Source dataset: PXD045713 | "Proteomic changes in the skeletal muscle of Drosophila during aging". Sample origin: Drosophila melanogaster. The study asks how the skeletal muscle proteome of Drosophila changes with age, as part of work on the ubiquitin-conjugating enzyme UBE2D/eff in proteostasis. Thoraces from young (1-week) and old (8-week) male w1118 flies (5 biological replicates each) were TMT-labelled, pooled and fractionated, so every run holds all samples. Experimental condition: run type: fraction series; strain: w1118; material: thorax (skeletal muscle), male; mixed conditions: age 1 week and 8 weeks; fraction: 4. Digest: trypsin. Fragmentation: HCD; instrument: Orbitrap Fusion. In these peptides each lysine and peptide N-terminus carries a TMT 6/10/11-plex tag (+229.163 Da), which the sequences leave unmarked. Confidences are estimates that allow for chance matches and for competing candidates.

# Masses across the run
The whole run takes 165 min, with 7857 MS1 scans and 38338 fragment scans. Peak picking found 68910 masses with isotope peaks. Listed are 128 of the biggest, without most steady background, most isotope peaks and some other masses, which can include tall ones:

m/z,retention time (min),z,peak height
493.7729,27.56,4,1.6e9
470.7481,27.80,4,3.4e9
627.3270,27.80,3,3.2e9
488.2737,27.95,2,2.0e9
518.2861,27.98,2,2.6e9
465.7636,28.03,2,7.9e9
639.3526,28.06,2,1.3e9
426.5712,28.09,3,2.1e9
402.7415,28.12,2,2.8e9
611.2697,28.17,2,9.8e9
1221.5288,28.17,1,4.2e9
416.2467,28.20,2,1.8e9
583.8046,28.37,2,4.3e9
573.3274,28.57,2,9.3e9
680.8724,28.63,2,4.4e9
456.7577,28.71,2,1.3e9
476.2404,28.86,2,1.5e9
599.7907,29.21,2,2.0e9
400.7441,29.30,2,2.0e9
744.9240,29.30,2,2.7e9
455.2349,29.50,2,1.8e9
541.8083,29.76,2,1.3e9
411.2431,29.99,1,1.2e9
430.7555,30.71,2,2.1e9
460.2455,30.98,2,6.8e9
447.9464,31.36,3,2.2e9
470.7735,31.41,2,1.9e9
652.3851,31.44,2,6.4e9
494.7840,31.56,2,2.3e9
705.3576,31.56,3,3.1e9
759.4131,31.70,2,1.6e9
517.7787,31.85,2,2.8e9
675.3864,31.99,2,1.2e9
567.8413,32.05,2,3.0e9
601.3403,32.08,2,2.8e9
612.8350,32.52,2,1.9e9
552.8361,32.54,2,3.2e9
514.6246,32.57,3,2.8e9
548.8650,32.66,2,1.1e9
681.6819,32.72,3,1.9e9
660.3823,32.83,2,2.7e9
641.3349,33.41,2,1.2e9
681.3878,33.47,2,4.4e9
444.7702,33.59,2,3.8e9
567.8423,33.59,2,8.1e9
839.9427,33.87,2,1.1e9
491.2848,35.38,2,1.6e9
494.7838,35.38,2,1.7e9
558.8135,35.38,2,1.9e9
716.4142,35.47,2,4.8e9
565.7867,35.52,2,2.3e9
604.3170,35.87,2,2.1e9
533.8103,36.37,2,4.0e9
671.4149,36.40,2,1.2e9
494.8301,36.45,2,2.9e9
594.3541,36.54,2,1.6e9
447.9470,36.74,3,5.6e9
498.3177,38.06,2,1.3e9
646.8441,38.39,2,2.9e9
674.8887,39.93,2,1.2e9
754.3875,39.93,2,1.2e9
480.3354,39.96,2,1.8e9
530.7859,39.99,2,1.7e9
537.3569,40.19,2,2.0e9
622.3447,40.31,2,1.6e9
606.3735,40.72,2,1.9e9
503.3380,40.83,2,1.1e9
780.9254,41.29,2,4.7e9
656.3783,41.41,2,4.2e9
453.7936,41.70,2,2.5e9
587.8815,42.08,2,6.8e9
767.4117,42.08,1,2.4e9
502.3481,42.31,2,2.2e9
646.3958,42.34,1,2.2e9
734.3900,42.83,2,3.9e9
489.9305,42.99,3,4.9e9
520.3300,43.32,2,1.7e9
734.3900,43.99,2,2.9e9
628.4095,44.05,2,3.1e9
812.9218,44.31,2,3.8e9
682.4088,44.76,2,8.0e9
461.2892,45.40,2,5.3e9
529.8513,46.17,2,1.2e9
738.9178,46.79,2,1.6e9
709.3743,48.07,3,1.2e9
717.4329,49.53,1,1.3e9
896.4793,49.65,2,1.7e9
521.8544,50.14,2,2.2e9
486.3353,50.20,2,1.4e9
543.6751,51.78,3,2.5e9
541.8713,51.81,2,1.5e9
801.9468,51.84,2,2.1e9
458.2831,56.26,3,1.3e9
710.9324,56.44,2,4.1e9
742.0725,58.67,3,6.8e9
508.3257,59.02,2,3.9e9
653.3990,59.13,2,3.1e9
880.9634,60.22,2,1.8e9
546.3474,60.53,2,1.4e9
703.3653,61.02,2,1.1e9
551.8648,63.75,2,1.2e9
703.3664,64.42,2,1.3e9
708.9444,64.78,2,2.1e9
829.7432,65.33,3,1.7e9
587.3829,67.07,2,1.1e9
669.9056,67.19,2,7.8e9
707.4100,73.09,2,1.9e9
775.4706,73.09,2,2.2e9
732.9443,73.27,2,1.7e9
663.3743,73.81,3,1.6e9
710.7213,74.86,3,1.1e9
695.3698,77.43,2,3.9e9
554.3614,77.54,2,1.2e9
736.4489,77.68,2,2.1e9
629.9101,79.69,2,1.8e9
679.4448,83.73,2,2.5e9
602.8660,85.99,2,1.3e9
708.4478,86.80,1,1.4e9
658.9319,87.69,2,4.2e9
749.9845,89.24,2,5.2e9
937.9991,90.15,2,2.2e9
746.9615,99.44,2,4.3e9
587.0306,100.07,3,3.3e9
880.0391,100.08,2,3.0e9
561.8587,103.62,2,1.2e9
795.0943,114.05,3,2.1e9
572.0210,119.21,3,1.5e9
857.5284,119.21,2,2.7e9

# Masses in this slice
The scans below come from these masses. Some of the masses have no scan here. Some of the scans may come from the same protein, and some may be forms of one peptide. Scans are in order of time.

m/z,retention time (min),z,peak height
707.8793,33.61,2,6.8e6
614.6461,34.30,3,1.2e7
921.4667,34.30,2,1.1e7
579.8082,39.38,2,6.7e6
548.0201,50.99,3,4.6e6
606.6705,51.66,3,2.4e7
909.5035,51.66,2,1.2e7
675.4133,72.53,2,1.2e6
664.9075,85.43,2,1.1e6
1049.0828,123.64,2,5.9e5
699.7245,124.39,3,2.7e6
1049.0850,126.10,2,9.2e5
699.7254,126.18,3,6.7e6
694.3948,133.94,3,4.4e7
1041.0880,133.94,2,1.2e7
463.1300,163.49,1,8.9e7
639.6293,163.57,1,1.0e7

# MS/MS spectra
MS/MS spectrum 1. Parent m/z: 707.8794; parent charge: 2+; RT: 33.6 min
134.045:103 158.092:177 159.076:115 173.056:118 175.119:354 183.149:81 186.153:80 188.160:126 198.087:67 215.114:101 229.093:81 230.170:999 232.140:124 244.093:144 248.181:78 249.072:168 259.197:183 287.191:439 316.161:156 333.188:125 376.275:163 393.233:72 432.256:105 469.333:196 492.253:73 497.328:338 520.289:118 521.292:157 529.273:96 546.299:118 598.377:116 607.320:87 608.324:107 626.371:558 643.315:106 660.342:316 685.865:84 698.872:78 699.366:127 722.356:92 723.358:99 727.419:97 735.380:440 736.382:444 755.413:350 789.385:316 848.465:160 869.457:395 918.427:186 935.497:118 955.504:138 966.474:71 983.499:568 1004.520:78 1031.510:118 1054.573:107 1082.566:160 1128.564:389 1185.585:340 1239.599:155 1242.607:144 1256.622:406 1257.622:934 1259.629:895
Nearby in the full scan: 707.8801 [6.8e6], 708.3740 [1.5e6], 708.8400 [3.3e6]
First choice: GPLEENNVTGR
Match confidence: 99%
Matched peaks:
| m/z | ion |
|---|---|
| 158.09 | y1-NH3 |
| 159.08 | internal TG |
| 175.12 | y1 |
| 215.11 | y2-NH3 |
| 229.09 | internal NN |
| 230.17 | whole tag |
| 232.14 | y2 |
| 244.09 | internal EN |
| 259.20 | a1 |
| 287.19 | b1 |
| 316.16 | y3-NH3 |
| 333.19 | y3 |
| 432.26 | y4 |
| 469.33 | a3 |
| 497.33 | b3 |
| 529.27 | y5-NH3 |
| 546.30 | y5 |
| 598.38 | a4 |
| 626.37 | b4 |
| 643.32 | y6-NH3 |
| 660.34 | y6 |
| 698.87 | p-H2O++ |
| 699.37 | p-NH3++ |
| 727.42 | a5 |
| 755.41 | b5 |
| 789.39 | y7 |
| 869.46 | b6 |
| 918.43 | y8 |
| 955.50 | a7 |
| 966.47 | b7-NH3 |
| 983.50 | b7 |
| 1031.51 | y9 |
| 1054.57 | a8 |
| 1082.57 | b8 |
| 1128.56 | y10 |

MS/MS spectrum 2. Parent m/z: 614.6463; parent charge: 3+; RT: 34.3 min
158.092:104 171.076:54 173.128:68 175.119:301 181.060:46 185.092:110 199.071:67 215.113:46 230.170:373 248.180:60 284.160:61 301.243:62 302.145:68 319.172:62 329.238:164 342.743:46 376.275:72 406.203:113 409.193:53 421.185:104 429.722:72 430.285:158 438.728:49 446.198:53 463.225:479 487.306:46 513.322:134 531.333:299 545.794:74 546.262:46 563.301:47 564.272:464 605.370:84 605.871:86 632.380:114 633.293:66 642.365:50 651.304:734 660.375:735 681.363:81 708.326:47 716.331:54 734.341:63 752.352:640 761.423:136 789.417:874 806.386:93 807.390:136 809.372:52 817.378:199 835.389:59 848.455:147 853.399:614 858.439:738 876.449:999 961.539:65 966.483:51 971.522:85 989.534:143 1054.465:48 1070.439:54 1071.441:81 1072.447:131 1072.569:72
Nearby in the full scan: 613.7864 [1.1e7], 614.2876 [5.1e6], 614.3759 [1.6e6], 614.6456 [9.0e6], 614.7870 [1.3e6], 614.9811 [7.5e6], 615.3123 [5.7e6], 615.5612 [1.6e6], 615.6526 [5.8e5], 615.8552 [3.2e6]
First choice: VTTEESLTTSTGSSGR
Match confidence: 99%
Matched peaks:
| m/z | ion |
|---|---|
| 158.09 | y1-NH3 |
| 175.12 | y1 |
| 215.11 | y2-NH3 |
| 230.17 | whole tag |
| 301.24 | a1 |
| 302.15 | y3-NH3 |
| 319.17 | y3 |
| 329.24 | b1 |
| 406.20 | y4 |
| 430.29 | b2 |
| 446.20 | y5-NH3 |
| 463.23 | y5 |
| 513.32 | b3-H2O |
| 531.33 | b3 |
| 546.26 | y6-H2O |
| 564.27 | y6 |
| 632.38 | a4 |
| 633.29 | y7-H2O |
| 642.37 | b4-H2O |
| 651.30 | y7 |
| 660.38 | b4 |
| 734.34 | y8-H2O |
| 752.35 | y8 |
| 761.42 | a5 |
| 789.42 | b5 |
| 835.39 | y9-H2O |
| 848.46 | a6 |
| 853.40 | y9 |
| 858.44 | b6-H2O |
| 876.45 | b6 |
| 961.54 | a7 |
| 966.48 | y10 |
| 971.52 | b7-H2O |
| 989.53 | b7 |
| 1072.57 | b8-H2O |

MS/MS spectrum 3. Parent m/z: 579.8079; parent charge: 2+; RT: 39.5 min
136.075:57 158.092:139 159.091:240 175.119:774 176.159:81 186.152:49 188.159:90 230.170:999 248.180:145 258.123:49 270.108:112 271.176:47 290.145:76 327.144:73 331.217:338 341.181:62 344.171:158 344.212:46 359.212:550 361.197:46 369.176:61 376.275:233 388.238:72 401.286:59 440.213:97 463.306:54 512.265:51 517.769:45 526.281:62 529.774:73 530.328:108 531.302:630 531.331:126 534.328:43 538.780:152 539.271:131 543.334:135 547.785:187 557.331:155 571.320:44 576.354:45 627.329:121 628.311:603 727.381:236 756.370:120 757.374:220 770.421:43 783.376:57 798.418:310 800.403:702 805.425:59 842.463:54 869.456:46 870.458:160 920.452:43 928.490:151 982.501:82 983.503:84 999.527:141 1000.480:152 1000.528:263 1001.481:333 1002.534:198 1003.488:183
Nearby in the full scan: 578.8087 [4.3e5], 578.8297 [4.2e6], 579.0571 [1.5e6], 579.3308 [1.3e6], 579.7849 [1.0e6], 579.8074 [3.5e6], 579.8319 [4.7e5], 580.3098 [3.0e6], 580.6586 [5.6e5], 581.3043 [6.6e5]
First choice: EPGDVAWR
Match confidence: 98%
Matched peaks:
| m/z | ion |
|---|---|
| 158.09 | y1-NH3 |
| 159.09 | immonium W |
| 175.12 | y1 |
| 230.17 | whole tag |
| 258.12 | internal AW |
| 270.11 | internal PGD |
| 331.22 | a1 |
| 344.17 | y2-NH3 |
| 359.21 | b1 |
| 361.20 | y2 |
| 369.18 | internal PGDV |
| 440.21 | internal PGDVA |
| 531.30 | y4 |
| 628.31 | b4 |
| 727.38 | b5 |
| 770.42 | a6 |
| 783.38 | y7-NH3 |
| 798.42 | b6 |
| 800.40 | y7 |

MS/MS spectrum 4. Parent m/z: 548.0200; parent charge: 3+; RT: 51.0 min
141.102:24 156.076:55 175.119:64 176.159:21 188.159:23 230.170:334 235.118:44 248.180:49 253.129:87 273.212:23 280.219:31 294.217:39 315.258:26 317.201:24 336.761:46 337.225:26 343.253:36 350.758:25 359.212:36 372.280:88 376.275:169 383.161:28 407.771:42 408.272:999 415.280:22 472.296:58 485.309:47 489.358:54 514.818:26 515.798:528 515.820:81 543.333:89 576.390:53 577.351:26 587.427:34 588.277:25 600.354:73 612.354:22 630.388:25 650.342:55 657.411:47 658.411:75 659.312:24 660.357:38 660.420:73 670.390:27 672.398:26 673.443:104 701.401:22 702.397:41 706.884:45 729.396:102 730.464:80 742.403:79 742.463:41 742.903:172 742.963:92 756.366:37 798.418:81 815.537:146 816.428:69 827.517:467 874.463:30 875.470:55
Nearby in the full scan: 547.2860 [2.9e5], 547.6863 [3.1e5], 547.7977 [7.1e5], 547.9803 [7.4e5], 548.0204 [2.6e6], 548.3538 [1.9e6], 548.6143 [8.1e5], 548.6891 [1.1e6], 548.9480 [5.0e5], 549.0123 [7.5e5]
First choice: KLDPGPSLK
Match confidence: 99%
Matched peaks:
| m/z | ion |
|---|---|
| 230.17 | whole tag |
| 294.22 | b1++ |
| 337.23 | y4++ |
| 350.76 | b2++ |
| 376.28 | y1 |
| 408.27 | b3++ |
| 485.31 | b5++ |
| 489.36 | y2 |
| 576.39 | y3 |
| 577.35 | b7++ |
| 587.43 | b1 |
| 673.44 | y4 |
| 730.46 | y5 |
| 815.54 | b3 |
| 827.52 | y6 |

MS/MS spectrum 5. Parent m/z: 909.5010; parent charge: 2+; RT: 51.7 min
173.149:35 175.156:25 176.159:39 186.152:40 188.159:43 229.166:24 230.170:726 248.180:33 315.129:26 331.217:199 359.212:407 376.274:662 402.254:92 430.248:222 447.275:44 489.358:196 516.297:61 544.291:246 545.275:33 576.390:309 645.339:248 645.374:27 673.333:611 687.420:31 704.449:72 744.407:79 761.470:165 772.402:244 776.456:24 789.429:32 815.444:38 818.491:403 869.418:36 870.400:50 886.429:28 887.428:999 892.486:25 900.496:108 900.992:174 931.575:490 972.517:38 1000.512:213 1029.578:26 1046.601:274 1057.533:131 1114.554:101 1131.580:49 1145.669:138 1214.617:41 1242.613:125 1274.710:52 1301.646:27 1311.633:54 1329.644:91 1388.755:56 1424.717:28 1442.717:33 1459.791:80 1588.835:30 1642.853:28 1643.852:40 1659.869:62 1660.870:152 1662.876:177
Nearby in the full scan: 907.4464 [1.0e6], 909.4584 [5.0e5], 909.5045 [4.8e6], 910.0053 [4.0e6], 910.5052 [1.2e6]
First choice: EANEVDLGGQSIK
Match confidence: 99%
Matched peaks:
| m/z | ion |
|---|---|
| 230.17 | whole tag |
| 315.13 | internal ANE |
| 331.22 | a1 |
| 359.21 | b1 |
| 376.27 | y1 |
| 402.25 | a2 |
| 430.25 | b2 |
| 489.36 | y2 |
| 516.30 | a3 |
| 544.29 | b3 |
| 576.39 | y3 |
| 645.34 | a4 |
| 673.33 | b4 |
| 687.42 | y4-NH3 |
| 704.45 | y4 |
| 744.41 | a5 |
| 761.47 | y5 |
| 772.40 | b5 |
| 818.49 | y6 |
| 869.42 | b6-H2O |
| 870.40 | b6-NH3 |
| 887.43 | b6 |
| 900.50 | p-H2O++ |
| 900.99 | p-NH3++ |
| 931.58 | y7 |
| 972.52 | a7 |
| 1000.51 | b7 |
| 1029.58 | y8-NH3 |
| 1046.60 | y8 |
| 1057.53 | b8 |
| 1114.55 | b9 |
| 1145.67 | y9 |
| 1214.62 | a10 |
| 1242.61 | b10 |
| 1274.71 | y10 |
| 1301.65 | a11 |
| 1311.63 | b11-H2O |
| 1329.64 | b11 |
| 1388.76 | y11 |
| 1424.72 | b12-H2O |
| 1442.72 | b12 |
| 1459.79 | y12 |

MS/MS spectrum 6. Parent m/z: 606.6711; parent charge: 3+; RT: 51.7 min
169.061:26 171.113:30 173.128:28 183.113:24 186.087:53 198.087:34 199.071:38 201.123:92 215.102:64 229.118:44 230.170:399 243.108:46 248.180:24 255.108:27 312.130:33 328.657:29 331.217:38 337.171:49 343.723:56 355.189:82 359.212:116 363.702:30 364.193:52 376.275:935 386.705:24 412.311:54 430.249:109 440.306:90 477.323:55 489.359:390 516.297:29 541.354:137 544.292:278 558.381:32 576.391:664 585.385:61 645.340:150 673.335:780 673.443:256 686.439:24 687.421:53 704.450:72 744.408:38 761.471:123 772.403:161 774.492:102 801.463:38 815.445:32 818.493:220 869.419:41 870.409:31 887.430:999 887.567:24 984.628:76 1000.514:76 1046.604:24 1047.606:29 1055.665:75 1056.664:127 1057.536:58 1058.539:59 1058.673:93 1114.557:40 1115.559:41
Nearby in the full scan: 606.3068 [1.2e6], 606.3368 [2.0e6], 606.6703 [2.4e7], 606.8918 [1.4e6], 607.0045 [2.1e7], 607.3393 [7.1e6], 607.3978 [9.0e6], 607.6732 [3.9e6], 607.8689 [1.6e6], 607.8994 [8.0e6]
The same neutral mass as scan 5, in a different charge state and at about the same time. Recurring here: that scan's b9, y1, y2, y3, y4, y5, y6 and y8.
First choice: EANEVDLGGQSIK
Match confidence: 99%
Matched peaks:
| m/z | ion |
|---|---|
| 171.11 | internal LG |
| 173.13 | internal SI-CO |
| 183.11 | internal SI-H2O |
| 186.09 | internal AN |
| 201.12 | internal SI |
| 215.10 | internal VD |
| 229.12 | internal EV |
| 230.17 | whole tag |
| 243.11 | internal GGQ |
| 331.22 | a1 |
| 343.72 | y4-H2O++ |
| 359.21 | b1 |
| 376.28 | y1 |
| 430.25 | b2 |
| 489.36 | y2 |
| 516.30 | a3 |
| 544.29 | b3 |
| 558.38 | y3-H2O |
| 576.39 | y3 |
| 645.34 | a4 |
| 673.34 | b4 |
| 686.44 | y4-H2O |
| 687.42 | y4-NH3 |
| 704.45 | y4 |
| 744.41 | a5 |
| 761.47 | y5 |
| 772.40 | b5 |
| 801.46 | y6-NH3 |
| 818.49 | y6 |
| 869.42 | b6-H2O |
| 870.41 | b6-NH3 |
| 887.43 | b6 |
| 1000.51 | b7 |
| 1046.60 | y8 |
| 1047.61 | y8 M+1 |
| 1057.54 | b8 |
| 1058.54 | b8 M+1 |
| 1114.56 | b9 |
| 1115.56 | b9 M+1 |

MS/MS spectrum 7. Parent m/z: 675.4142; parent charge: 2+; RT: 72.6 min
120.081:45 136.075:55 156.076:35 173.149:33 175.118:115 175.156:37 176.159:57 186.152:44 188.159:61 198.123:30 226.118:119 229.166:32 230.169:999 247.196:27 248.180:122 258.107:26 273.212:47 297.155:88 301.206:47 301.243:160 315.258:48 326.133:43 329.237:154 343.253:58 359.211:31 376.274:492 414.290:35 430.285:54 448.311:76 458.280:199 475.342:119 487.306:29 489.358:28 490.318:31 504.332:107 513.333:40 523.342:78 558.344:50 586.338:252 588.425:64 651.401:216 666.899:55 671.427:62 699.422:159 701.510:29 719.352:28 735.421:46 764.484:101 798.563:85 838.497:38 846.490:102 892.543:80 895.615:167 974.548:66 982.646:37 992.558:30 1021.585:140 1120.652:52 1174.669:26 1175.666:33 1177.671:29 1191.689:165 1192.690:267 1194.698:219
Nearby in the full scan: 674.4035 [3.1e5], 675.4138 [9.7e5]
First choice: VEQIFQK
Match confidence: 99%
Matched peaks:
| m/z | ion |
|---|---|
| 120.08 | immonium F |
| 230.17 | whole tag |
| 301.24 | a1 |
| 329.24 | b1 |
| 376.27 | y1 |
| 430.29 | a2 |
| 458.28 | b2 |
| 487.31 | y2-NH3 |
| 504.33 | y2 |
| 558.34 | a3 |
| 586.34 | b3 |
| 651.40 | y3 |
| 666.90 | p-NH3++ |
| 671.43 | a4 |
| 699.42 | b4 |
| 764.48 | y4 |
| 846.49 | b5 |
| 892.54 | y5 |
| 974.55 | b6 |
| 1021.59 | y6 |

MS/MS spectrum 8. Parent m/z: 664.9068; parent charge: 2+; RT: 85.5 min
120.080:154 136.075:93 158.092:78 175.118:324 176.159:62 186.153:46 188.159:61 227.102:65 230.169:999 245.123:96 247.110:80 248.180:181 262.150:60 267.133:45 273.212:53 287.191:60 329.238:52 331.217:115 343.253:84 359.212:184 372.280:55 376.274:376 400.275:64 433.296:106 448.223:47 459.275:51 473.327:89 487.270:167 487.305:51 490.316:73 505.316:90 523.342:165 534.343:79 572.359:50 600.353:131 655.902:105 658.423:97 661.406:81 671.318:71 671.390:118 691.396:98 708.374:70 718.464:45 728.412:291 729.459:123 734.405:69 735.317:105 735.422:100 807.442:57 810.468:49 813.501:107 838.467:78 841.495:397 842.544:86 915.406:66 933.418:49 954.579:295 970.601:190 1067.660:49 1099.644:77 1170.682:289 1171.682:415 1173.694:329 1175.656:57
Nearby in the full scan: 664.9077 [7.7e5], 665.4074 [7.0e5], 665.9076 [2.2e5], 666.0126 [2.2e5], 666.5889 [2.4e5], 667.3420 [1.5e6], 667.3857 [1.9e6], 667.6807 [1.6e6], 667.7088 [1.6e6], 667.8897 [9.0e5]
First choice: EQLAGLLISR
Match confidence: 99%
Matched peaks:
| m/z | ion |
|---|---|
| 158.09 | y1-NH3 |
| 175.12 | y1 |
| 230.17 | whole tag |
| 245.12 | y2-NH3 |
| 262.15 | y2 |
| 331.22 | a1 |
| 359.21 | b1 |
| 459.28 | a2 |
| 487.27 | b2 |
| 572.36 | a3 |
| 600.35 | b3 |
| 655.90 | p-H2O++ |
| 658.42 | y6 |
| 671.39 | b4 |
| 728.41 | b5 |
| 729.46 | y7 |
| 813.50 | a6 |
| 841.50 | b6 |
| 842.54 | y8 |
| 954.58 | b7 |
| 970.60 | y9 |
| 1067.66 | b8 |

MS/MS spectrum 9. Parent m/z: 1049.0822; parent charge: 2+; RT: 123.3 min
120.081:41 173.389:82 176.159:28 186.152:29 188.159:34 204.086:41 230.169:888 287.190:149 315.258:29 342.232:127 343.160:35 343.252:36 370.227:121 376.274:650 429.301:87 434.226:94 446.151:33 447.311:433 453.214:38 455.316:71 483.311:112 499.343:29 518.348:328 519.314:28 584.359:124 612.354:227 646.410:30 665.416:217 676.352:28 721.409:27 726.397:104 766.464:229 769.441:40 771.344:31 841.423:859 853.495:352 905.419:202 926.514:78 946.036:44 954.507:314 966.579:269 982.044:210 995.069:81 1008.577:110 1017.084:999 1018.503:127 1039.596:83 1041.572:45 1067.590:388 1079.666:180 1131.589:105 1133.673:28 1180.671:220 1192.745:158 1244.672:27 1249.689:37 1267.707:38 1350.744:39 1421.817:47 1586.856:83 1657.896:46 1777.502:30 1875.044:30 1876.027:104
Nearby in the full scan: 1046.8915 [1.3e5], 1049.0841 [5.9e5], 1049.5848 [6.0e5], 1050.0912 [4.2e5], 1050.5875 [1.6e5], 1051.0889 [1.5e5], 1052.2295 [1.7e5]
First choice: GM(ox)LENDLLLSTFAAK
Match confidence: 99%
Matched peaks:
| m/z | ion |
|---|---|
| 120.08 | immonium F |
| 230.17 | whole tag |
| 287.19 | b1 |
| 343.16 | internal NDL |
| 370.23 | b2-CH4SO |
| 376.27 | y1 |
| 429.30 | y2-H2O |
| 434.23 | b2 |
| 447.31 | y2 |
| 483.31 | b3-CH4SO |
| 518.35 | y3 |
| 519.31 | a3 |
| 612.35 | b4-CH4SO |
| 665.42 | y4 |
| 676.35 | b4 |
| 726.40 | b5-CH4SO |
| 766.46 | y5 |
| 841.42 | b6-CH4SO |
| 853.50 | y6 |
| 905.42 | b6 |
| 954.51 | b7-CH4SO |
| 966.58 | y7 |
| 1017.08 | p-CH4SO++ |
| 1018.50 | b7 |
| 1067.59 | b8-CH4SO |
| 1079.67 | y8 |
| 1131.59 | b8 |
| 1180.67 | b9-CH4SO |
| 1192.75 | y9 |
| 1244.67 | b9 |
| 1267.71 | b10-CH4SO |
| 1421.82 | y11 |
| 1586.86 | b13-CH4SO |
| 1657.90 | b14-CH4SO |

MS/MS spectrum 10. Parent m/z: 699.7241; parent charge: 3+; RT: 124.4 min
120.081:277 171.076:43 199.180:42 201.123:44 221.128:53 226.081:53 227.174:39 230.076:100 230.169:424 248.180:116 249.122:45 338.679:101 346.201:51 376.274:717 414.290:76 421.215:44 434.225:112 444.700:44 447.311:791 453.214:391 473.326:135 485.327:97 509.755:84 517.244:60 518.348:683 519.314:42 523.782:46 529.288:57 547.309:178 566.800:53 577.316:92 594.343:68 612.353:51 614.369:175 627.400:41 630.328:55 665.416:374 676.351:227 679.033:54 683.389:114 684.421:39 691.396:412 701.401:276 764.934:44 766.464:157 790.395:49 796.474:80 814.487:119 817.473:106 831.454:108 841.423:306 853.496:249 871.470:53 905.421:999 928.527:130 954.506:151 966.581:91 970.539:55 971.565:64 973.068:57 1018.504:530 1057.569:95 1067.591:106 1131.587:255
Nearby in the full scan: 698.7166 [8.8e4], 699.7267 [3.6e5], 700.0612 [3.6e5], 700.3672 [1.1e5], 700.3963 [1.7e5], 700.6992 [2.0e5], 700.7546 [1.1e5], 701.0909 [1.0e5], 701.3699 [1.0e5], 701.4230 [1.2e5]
The same neutral mass as scan 9, in a different charge state. Shared peaks include scan 9's b8, y1, y2, y3, y4, y5, y6 and y7.
First choice: GM(ox)LENDLLLSTFAAK
Match confidence: 99%
Matched peaks:
| m/z | ion |
|---|---|
| 120.08 | immonium F |
| 199.18 | internal LL-CO |
| 201.12 | internal LS |
| 221.13 | internal TF-CO |
| 227.17 | internal LL |
| 230.08 | internal ND |
| 230.17 | whole tag |
| 249.12 | internal TF |
| 376.27 | y1 |
| 434.23 | b2 |
| 447.31 | y2 |
| 518.35 | y3 |
| 519.31 | a3 |
| 547.31 | b3 |
| 612.35 | b4-CH4SO |
| 665.42 | y4 |
| 676.35 | b4 |
| 766.46 | y5 |
| 790.40 | b5 |
| 841.42 | b6-CH4SO |
| 853.50 | y6 |
| 905.42 | b6 |
| 954.51 | b7-CH4SO |
| 966.58 | y7 |
| 1018.50 | b7 |
| 1067.59 | b8-CH4SO |
| 1131.59 | b8 |

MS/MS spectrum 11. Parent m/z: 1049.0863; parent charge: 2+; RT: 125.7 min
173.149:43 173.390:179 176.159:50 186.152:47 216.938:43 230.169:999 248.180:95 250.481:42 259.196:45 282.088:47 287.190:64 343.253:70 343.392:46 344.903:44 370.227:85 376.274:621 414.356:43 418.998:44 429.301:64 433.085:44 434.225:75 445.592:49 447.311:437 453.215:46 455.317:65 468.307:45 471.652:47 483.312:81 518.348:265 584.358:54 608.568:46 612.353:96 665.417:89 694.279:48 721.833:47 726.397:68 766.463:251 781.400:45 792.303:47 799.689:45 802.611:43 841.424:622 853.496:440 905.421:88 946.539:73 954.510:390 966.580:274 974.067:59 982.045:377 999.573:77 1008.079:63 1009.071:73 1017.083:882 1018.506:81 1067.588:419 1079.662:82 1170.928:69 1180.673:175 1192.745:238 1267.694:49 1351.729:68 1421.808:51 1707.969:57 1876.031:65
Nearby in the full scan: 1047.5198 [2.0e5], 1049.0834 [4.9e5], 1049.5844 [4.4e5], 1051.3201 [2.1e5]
The same neutral mass as scan 10, at another charge. Recurring here: scan 10's b7, y1, y2, y3, y4, y5, y6 and y7.
First choice: GM(ox)LENDLLLSTFAAK
Match confidence: 99%
Matched peaks:
| m/z | ion |
|---|---|
| 230.17 | whole tag |
| 259.20 | a1 |
| 287.19 | b1 |
| 370.23 | b2-CH4SO |
| 376.27 | y1 |
| 429.30 | y2-H2O |
| 434.23 | b2 |
| 447.31 | y2 |
| 483.31 | b3-CH4SO |
| 518.35 | y3 |
| 612.35 | b4-CH4SO |
| 665.42 | y4 |
| 726.40 | b5-CH4SO |
| 766.46 | y5 |
| 841.42 | b6-CH4SO |
| 853.50 | y6 |
| 905.42 | b6 |
| 954.51 | b7-CH4SO |
| 966.58 | y7 |
| 1017.08 | p-CH4SO++ |
| 1018.51 | b7 |
| 1067.59 | b8-CH4SO |
| 1079.66 | y8 |
| 1180.67 | b9-CH4SO |
| 1192.75 | y9 |
| 1421.81 | y11 |

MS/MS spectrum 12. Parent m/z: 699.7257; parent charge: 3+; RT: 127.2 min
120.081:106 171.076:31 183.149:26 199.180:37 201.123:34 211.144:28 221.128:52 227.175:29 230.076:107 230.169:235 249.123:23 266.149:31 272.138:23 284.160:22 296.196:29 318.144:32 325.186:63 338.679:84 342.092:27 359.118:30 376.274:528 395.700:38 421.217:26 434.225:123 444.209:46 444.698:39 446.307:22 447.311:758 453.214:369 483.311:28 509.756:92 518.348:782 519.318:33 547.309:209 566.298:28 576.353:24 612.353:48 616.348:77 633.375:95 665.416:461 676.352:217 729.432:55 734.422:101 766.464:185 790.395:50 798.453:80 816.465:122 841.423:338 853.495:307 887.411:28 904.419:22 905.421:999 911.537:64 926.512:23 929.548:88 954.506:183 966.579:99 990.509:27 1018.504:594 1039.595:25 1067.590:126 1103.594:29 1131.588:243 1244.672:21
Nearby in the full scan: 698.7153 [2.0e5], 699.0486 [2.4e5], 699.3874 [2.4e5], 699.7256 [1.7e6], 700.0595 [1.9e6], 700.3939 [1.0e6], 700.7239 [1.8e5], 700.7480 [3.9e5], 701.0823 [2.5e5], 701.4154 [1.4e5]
Same neutral mass as scan 11, in a different charge state. The peaks in common include that scan's b7, y1, y2, y3, y4, y5, y6 and y7.
First choice: GM(ox)LENDLLLSTFAAK
Match confidence: 99%
Matched peaks:
| m/z | ion |
|---|---|
| 120.08 | immonium F |
| 199.18 | internal LL-CO |
| 201.12 | internal LS |
| 221.13 | internal TF-CO |
| 227.18 | internal LL |
| 230.08 | internal ND |
| 230.17 | whole tag |
| 249.12 | internal TF |
| 359.12 | internal END |
| 376.27 | y1 |
| 434.23 | b2 |
| 447.31 | y2 |
| 483.31 | b3-CH4SO |
| 518.35 | y3 |
| 519.32 | a3 |
| 547.31 | b3 |
| 612.35 | b4-CH4SO |
| 665.42 | y4 |
| 676.35 | b4 |
| 766.46 | y5 |
| 790.40 | b5 |
| 841.42 | b6-CH4SO |
| 853.50 | y6 |
| 887.41 | b6-H2O |
| 905.42 | b6 |
| 954.51 | b7-CH4SO |
| 966.58 | y7 |
| 990.51 | a7 |
| 1018.50 | b7 |
| 1067.59 | b8-CH4SO |
| 1103.59 | a8 |
| 1131.59 | b8 |
| 1244.67 | b9 |

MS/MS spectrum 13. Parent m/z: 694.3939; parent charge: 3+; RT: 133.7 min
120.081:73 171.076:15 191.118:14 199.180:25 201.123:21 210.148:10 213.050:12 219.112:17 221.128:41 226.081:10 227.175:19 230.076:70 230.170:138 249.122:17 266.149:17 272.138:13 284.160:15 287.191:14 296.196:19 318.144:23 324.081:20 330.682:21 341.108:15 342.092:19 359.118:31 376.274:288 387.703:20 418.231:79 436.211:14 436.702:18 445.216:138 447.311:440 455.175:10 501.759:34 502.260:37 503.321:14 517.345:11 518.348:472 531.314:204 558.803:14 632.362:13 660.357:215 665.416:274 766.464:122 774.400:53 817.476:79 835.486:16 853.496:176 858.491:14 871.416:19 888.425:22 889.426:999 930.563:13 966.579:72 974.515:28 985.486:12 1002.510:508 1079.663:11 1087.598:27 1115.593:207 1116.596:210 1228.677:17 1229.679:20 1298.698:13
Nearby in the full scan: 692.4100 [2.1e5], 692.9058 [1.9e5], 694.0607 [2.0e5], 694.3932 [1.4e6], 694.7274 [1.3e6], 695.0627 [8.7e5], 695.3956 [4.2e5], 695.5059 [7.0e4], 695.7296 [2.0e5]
Against scan 9, the neutral mass is about 15.99 Da lighter. The peaks in common include that scan's y1, y2, y3, y4, y5, y6, y7 and y8. Shifted by that mass: that scan's b2 to 418.23, b4 to 660.36, b6 to 889.43, b7 to 1002.51, b8 to 1115.59.
First choice: GMLENDLLLSTFAAK
Match confidence: 99%
Matched peaks:
| m/z | ion |
|---|---|
| 120.08 | immonium F |
| 191.12 | internal FA-CO |
| 199.18 | internal LL-CO |
| 201.12 | internal LS |
| 219.11 | internal FA |
| 221.13 | internal TF-CO |
| 227.18 | internal LL |
| 230.08 | internal ND |
| 230.17 | whole tag |
| 249.12 | internal TF |
| 287.19 | b1 |
| 341.11 | internal END-H2O |
| 359.12 | internal END |
| 376.27 | y1 |
| 418.23 | b2 |
| 447.31 | y2 |
| 503.32 | a3 |
| 518.35 | y3 |
| 531.31 | b3 |
| 632.36 | a4 |
| 660.36 | b4 |
| 665.42 | y4 |
| 766.46 | y5 |
| 774.40 | b5 |
| 835.49 | y6-H2O |
| 853.50 | y6 |
| 871.42 | b6-H2O |
| 889.43 | b6 |
| 966.58 | y7 |
| 974.52 | a7 |
| 985.49 | b7-NH3 |
| 1002.51 | b7 |
| 1079.66 | y8 |
| 1087.60 | a8 |
| 1115.59 | b8 |
| 1116.60 | b8 M+1 |
| 1228.68 | b9 |
| 1229.68 | b9 M+1 |

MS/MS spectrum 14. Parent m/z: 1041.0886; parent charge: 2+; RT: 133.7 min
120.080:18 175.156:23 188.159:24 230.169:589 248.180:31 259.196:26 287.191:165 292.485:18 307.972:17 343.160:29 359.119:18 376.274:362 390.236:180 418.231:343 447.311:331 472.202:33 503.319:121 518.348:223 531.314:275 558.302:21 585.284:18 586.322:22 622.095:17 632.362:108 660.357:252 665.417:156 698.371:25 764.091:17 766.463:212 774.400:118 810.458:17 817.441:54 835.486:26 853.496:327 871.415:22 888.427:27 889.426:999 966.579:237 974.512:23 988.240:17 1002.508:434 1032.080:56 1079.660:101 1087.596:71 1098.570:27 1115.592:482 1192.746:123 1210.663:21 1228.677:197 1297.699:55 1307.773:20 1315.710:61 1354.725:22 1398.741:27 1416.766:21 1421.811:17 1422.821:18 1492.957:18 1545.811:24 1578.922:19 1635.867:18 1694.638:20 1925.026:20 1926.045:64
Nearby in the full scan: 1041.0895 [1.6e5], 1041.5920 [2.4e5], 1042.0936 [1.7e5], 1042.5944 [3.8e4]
Same neutral mass as scan 13, in a different charge state and at about the same time. Shared peaks include that scan's y1, y2, y3, y4, y5, y6, y7 and y8.
First choice: GMLENDLLLSTFAAK
Match confidence: 99%
Matched peaks:
| m/z | ion |
|---|---|
| 120.08 | immonium F |
| 230.17 | whole tag |
| 259.20 | a1 |
| 287.19 | b1 |
| 343.16 | internal NDL |
| 359.12 | internal END |
| 376.27 | y1 |
| 390.24 | a2 |
| 418.23 | b2 |
| 447.31 | y2 |
| 472.20 | internal LEND |
| 503.32 | a3 |
| 518.35 | y3 |
| 531.31 | b3 |
| 632.36 | a4 |
| 660.36 | b4 |
| 665.42 | y4 |
| 766.46 | y5 |
| 774.40 | b5 |
| 835.49 | y6-H2O |
| 853.50 | y6 |
| 871.42 | b6-H2O |
| 889.43 | b6 |
| 966.58 | y7 |
| 974.51 | a7 |
| 1002.51 | b7 |
| 1032.08 | p-H2O++ |
| 1079.66 | y8 |
| 1087.60 | a8 |
| 1098.57 | b8-NH3 |
| 1115.59 | b8 |
| 1192.75 | y9 |
| 1210.66 | b9-H2O |
| 1228.68 | b9 |
| 1297.70 | b10-H2O |
| 1307.77 | y10 |
| 1315.71 | b10 |
| 1398.74 | b11-H2O |
| 1416.77 | b11 |
| 1421.81 | y11 |
| 1422.82 | y11 M+1 |
| 1545.81 | b12-H2O |

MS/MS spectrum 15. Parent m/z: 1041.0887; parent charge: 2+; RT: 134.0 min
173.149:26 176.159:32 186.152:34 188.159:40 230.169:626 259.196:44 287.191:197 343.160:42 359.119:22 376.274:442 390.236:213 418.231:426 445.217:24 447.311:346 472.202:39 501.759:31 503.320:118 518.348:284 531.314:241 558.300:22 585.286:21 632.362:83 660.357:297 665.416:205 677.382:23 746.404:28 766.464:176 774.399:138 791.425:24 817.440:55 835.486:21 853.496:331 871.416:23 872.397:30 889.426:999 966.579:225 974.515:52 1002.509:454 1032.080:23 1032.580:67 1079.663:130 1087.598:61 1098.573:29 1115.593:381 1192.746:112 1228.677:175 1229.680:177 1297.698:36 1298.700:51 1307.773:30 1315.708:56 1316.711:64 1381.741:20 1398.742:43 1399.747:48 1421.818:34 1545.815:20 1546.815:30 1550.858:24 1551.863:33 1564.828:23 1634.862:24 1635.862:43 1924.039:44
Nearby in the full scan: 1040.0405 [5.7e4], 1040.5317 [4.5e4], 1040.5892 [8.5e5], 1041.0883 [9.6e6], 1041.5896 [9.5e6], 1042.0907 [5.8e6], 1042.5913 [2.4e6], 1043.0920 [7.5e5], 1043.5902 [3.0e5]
The same precursor as scan 14 and at about the same time. Shared peaks include scan 14's y4, y5, y6, y7, y8, y9, y10 and y11.
First choice: GMLENDLLLSTFAAK
Match confidence: 99%
Matched peaks:
| m/z | ion |
|---|---|
| 230.17 | whole tag |
| 259.20 | a1 |
| 287.19 | b1 |
| 343.16 | internal NDL |
| 359.12 | internal END |
| 376.27 | y1 |
| 390.24 | a2 |
| 418.23 | b2 |
| 447.31 | y2 |
| 472.20 | internal LEND |
| 503.32 | a3 |
| 518.35 | y3 |
| 531.31 | b3 |
| 632.36 | a4 |
| 660.36 | b4 |
| 665.42 | y4 |
| 746.40 | a5 |
| 766.46 | y5 |
| 774.40 | b5 |
| 835.49 | y6-H2O |
| 853.50 | y6 |
| 871.42 | b6-H2O |
| 872.40 | b6-NH3 |
| 889.43 | b6 |
| 966.58 | y7 |
| 974.52 | a7 |
| 1002.51 | b7 |
| 1032.08 | p-H2O++ |
| 1032.58 | p-NH3++ |
| 1079.66 | y8 |
| 1087.60 | a8 |
| 1098.57 | b8-NH3 |
| 1115.59 | b8 |
| 1192.75 | y9 |
| 1228.68 | b9 |
| 1229.68 | b9 M+1 |
| 1297.70 | b10-H2O |
| 1298.70 | b10-H2O M+1 |
| 1307.77 | y10 |
| 1315.71 | b10 |
| 1316.71 | b10 M+1 |
| 1398.74 | b11-H2O |
| 1399.75 | b11-H2O M+1 |
| 1421.82 | y11 |
| 1545.82 | b12-H2O |
| 1546.82 | b12-H2O M+1 |
| 1550.86 | y12 |
| 1551.86 | y12 M+1 |
| 1634.86 | b13 |
| 1635.86 | b13 M+1 |

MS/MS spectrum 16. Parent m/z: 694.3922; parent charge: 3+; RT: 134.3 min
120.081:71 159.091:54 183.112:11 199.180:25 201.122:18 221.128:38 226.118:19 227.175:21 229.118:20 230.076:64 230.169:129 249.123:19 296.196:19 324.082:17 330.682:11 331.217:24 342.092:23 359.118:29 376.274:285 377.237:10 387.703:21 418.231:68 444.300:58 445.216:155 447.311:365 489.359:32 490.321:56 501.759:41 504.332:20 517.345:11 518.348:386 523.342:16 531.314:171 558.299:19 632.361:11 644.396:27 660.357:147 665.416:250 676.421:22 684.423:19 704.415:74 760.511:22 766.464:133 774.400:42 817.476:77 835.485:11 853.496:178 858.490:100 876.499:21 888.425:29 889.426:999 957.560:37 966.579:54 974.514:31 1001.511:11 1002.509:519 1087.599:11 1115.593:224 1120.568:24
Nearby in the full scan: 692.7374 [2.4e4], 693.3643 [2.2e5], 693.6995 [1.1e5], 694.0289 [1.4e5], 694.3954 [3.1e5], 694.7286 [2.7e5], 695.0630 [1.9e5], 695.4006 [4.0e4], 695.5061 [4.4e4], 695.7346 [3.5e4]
Same precursor as scan 13. Shared peaks include scan 13's b8, y1, y2, y3, y4, y5, y6 and y7.
First choice: GMLENDLLLSTFAAK
Match confidence: 99%
Matched peaks:
| m/z | ion |
|---|---|
| 120.08 | immonium F |
| 183.11 | internal LS-H2O |
| 199.18 | internal LL-CO |
| 201.12 | internal LS |
| 221.13 | internal TF-CO |
| 227.18 | internal LL |
| 229.12 | internal DL |
| 230.08 | internal ND |
| 230.17 | whole tag |
| 249.12 | internal TF |
| 359.12 | internal END |
| 376.27 | y1 |
| 418.23 | b2 |
| 447.31 | y2 |
| 518.35 | y3 |
| 531.31 | b3 |
| 632.36 | a4 |
| 660.36 | b4 |
| 665.42 | y4 |
| 766.46 | y5 |
| 774.40 | b5 |
| 835.49 | y6-H2O |
| 853.50 | y6 |
| 889.43 | b6 |
| 966.58 | y7 |
| 974.51 | a7 |
| 1002.51 | b7 |
| 1087.60 | a8 |
| 1115.59 | b8 |

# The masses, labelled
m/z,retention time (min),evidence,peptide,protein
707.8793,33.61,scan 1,GPLEENNVTGR,wwk
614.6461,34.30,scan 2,VTTEESLTTSTGSSGR,Ank2
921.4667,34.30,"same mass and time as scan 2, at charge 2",VTTEESLTTSTGSSGR,Ank2
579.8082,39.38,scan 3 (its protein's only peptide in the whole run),EPGDVAWR,"Uncharacterized protein, isoform E (A0A0B4LEX9) (rests on one peptide)"
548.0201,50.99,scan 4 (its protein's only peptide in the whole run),KLDPGPSLK,Fbw5 (rests on one peptide)
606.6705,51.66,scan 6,EANEVDLGGQSIK,Ank2
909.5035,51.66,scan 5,EANEVDLGGQSIK,Ank2
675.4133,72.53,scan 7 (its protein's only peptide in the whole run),VEQIFQK,"Uncharacterized protein, isoform A (Q8IR92) (rests on one peptide)"
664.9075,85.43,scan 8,EQLAGLLISR,wwk
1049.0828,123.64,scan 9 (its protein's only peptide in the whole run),GM(ox)LENDLLLSTFAAK,CG14757 (rests on one peptide)
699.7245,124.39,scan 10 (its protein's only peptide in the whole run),GM(ox)LENDLLLSTFAAK,CG14757 (rests on one peptide)
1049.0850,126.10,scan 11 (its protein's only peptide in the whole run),GM(ox)LENDLLLSTFAAK,CG14757 (rests on one peptide)
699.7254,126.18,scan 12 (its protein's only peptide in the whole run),GM(ox)LENDLLLSTFAAK,CG14757 (rests on one peptide)
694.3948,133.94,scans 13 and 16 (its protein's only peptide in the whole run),GMLENDLLLSTFAAK,CG14757 (rests on one peptide)
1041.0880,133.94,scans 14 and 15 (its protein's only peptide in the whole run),GMLENDLLLSTFAAK,CG14757 (rests on one peptide)
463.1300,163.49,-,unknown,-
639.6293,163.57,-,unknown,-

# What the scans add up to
- Scans 1 and 8: 2 peptides of Anoctamin (wwk, Q9V416). These scans cover residues 385-395 and 525-534 of its 1338 residues.
- Scans 2, 5 and 6: 2 peptides of Ankyrin 2, isoform U (Ank2, M9MRX4). These scans cover residues 12184-12199 and 13030-13042 of its 13559 residues.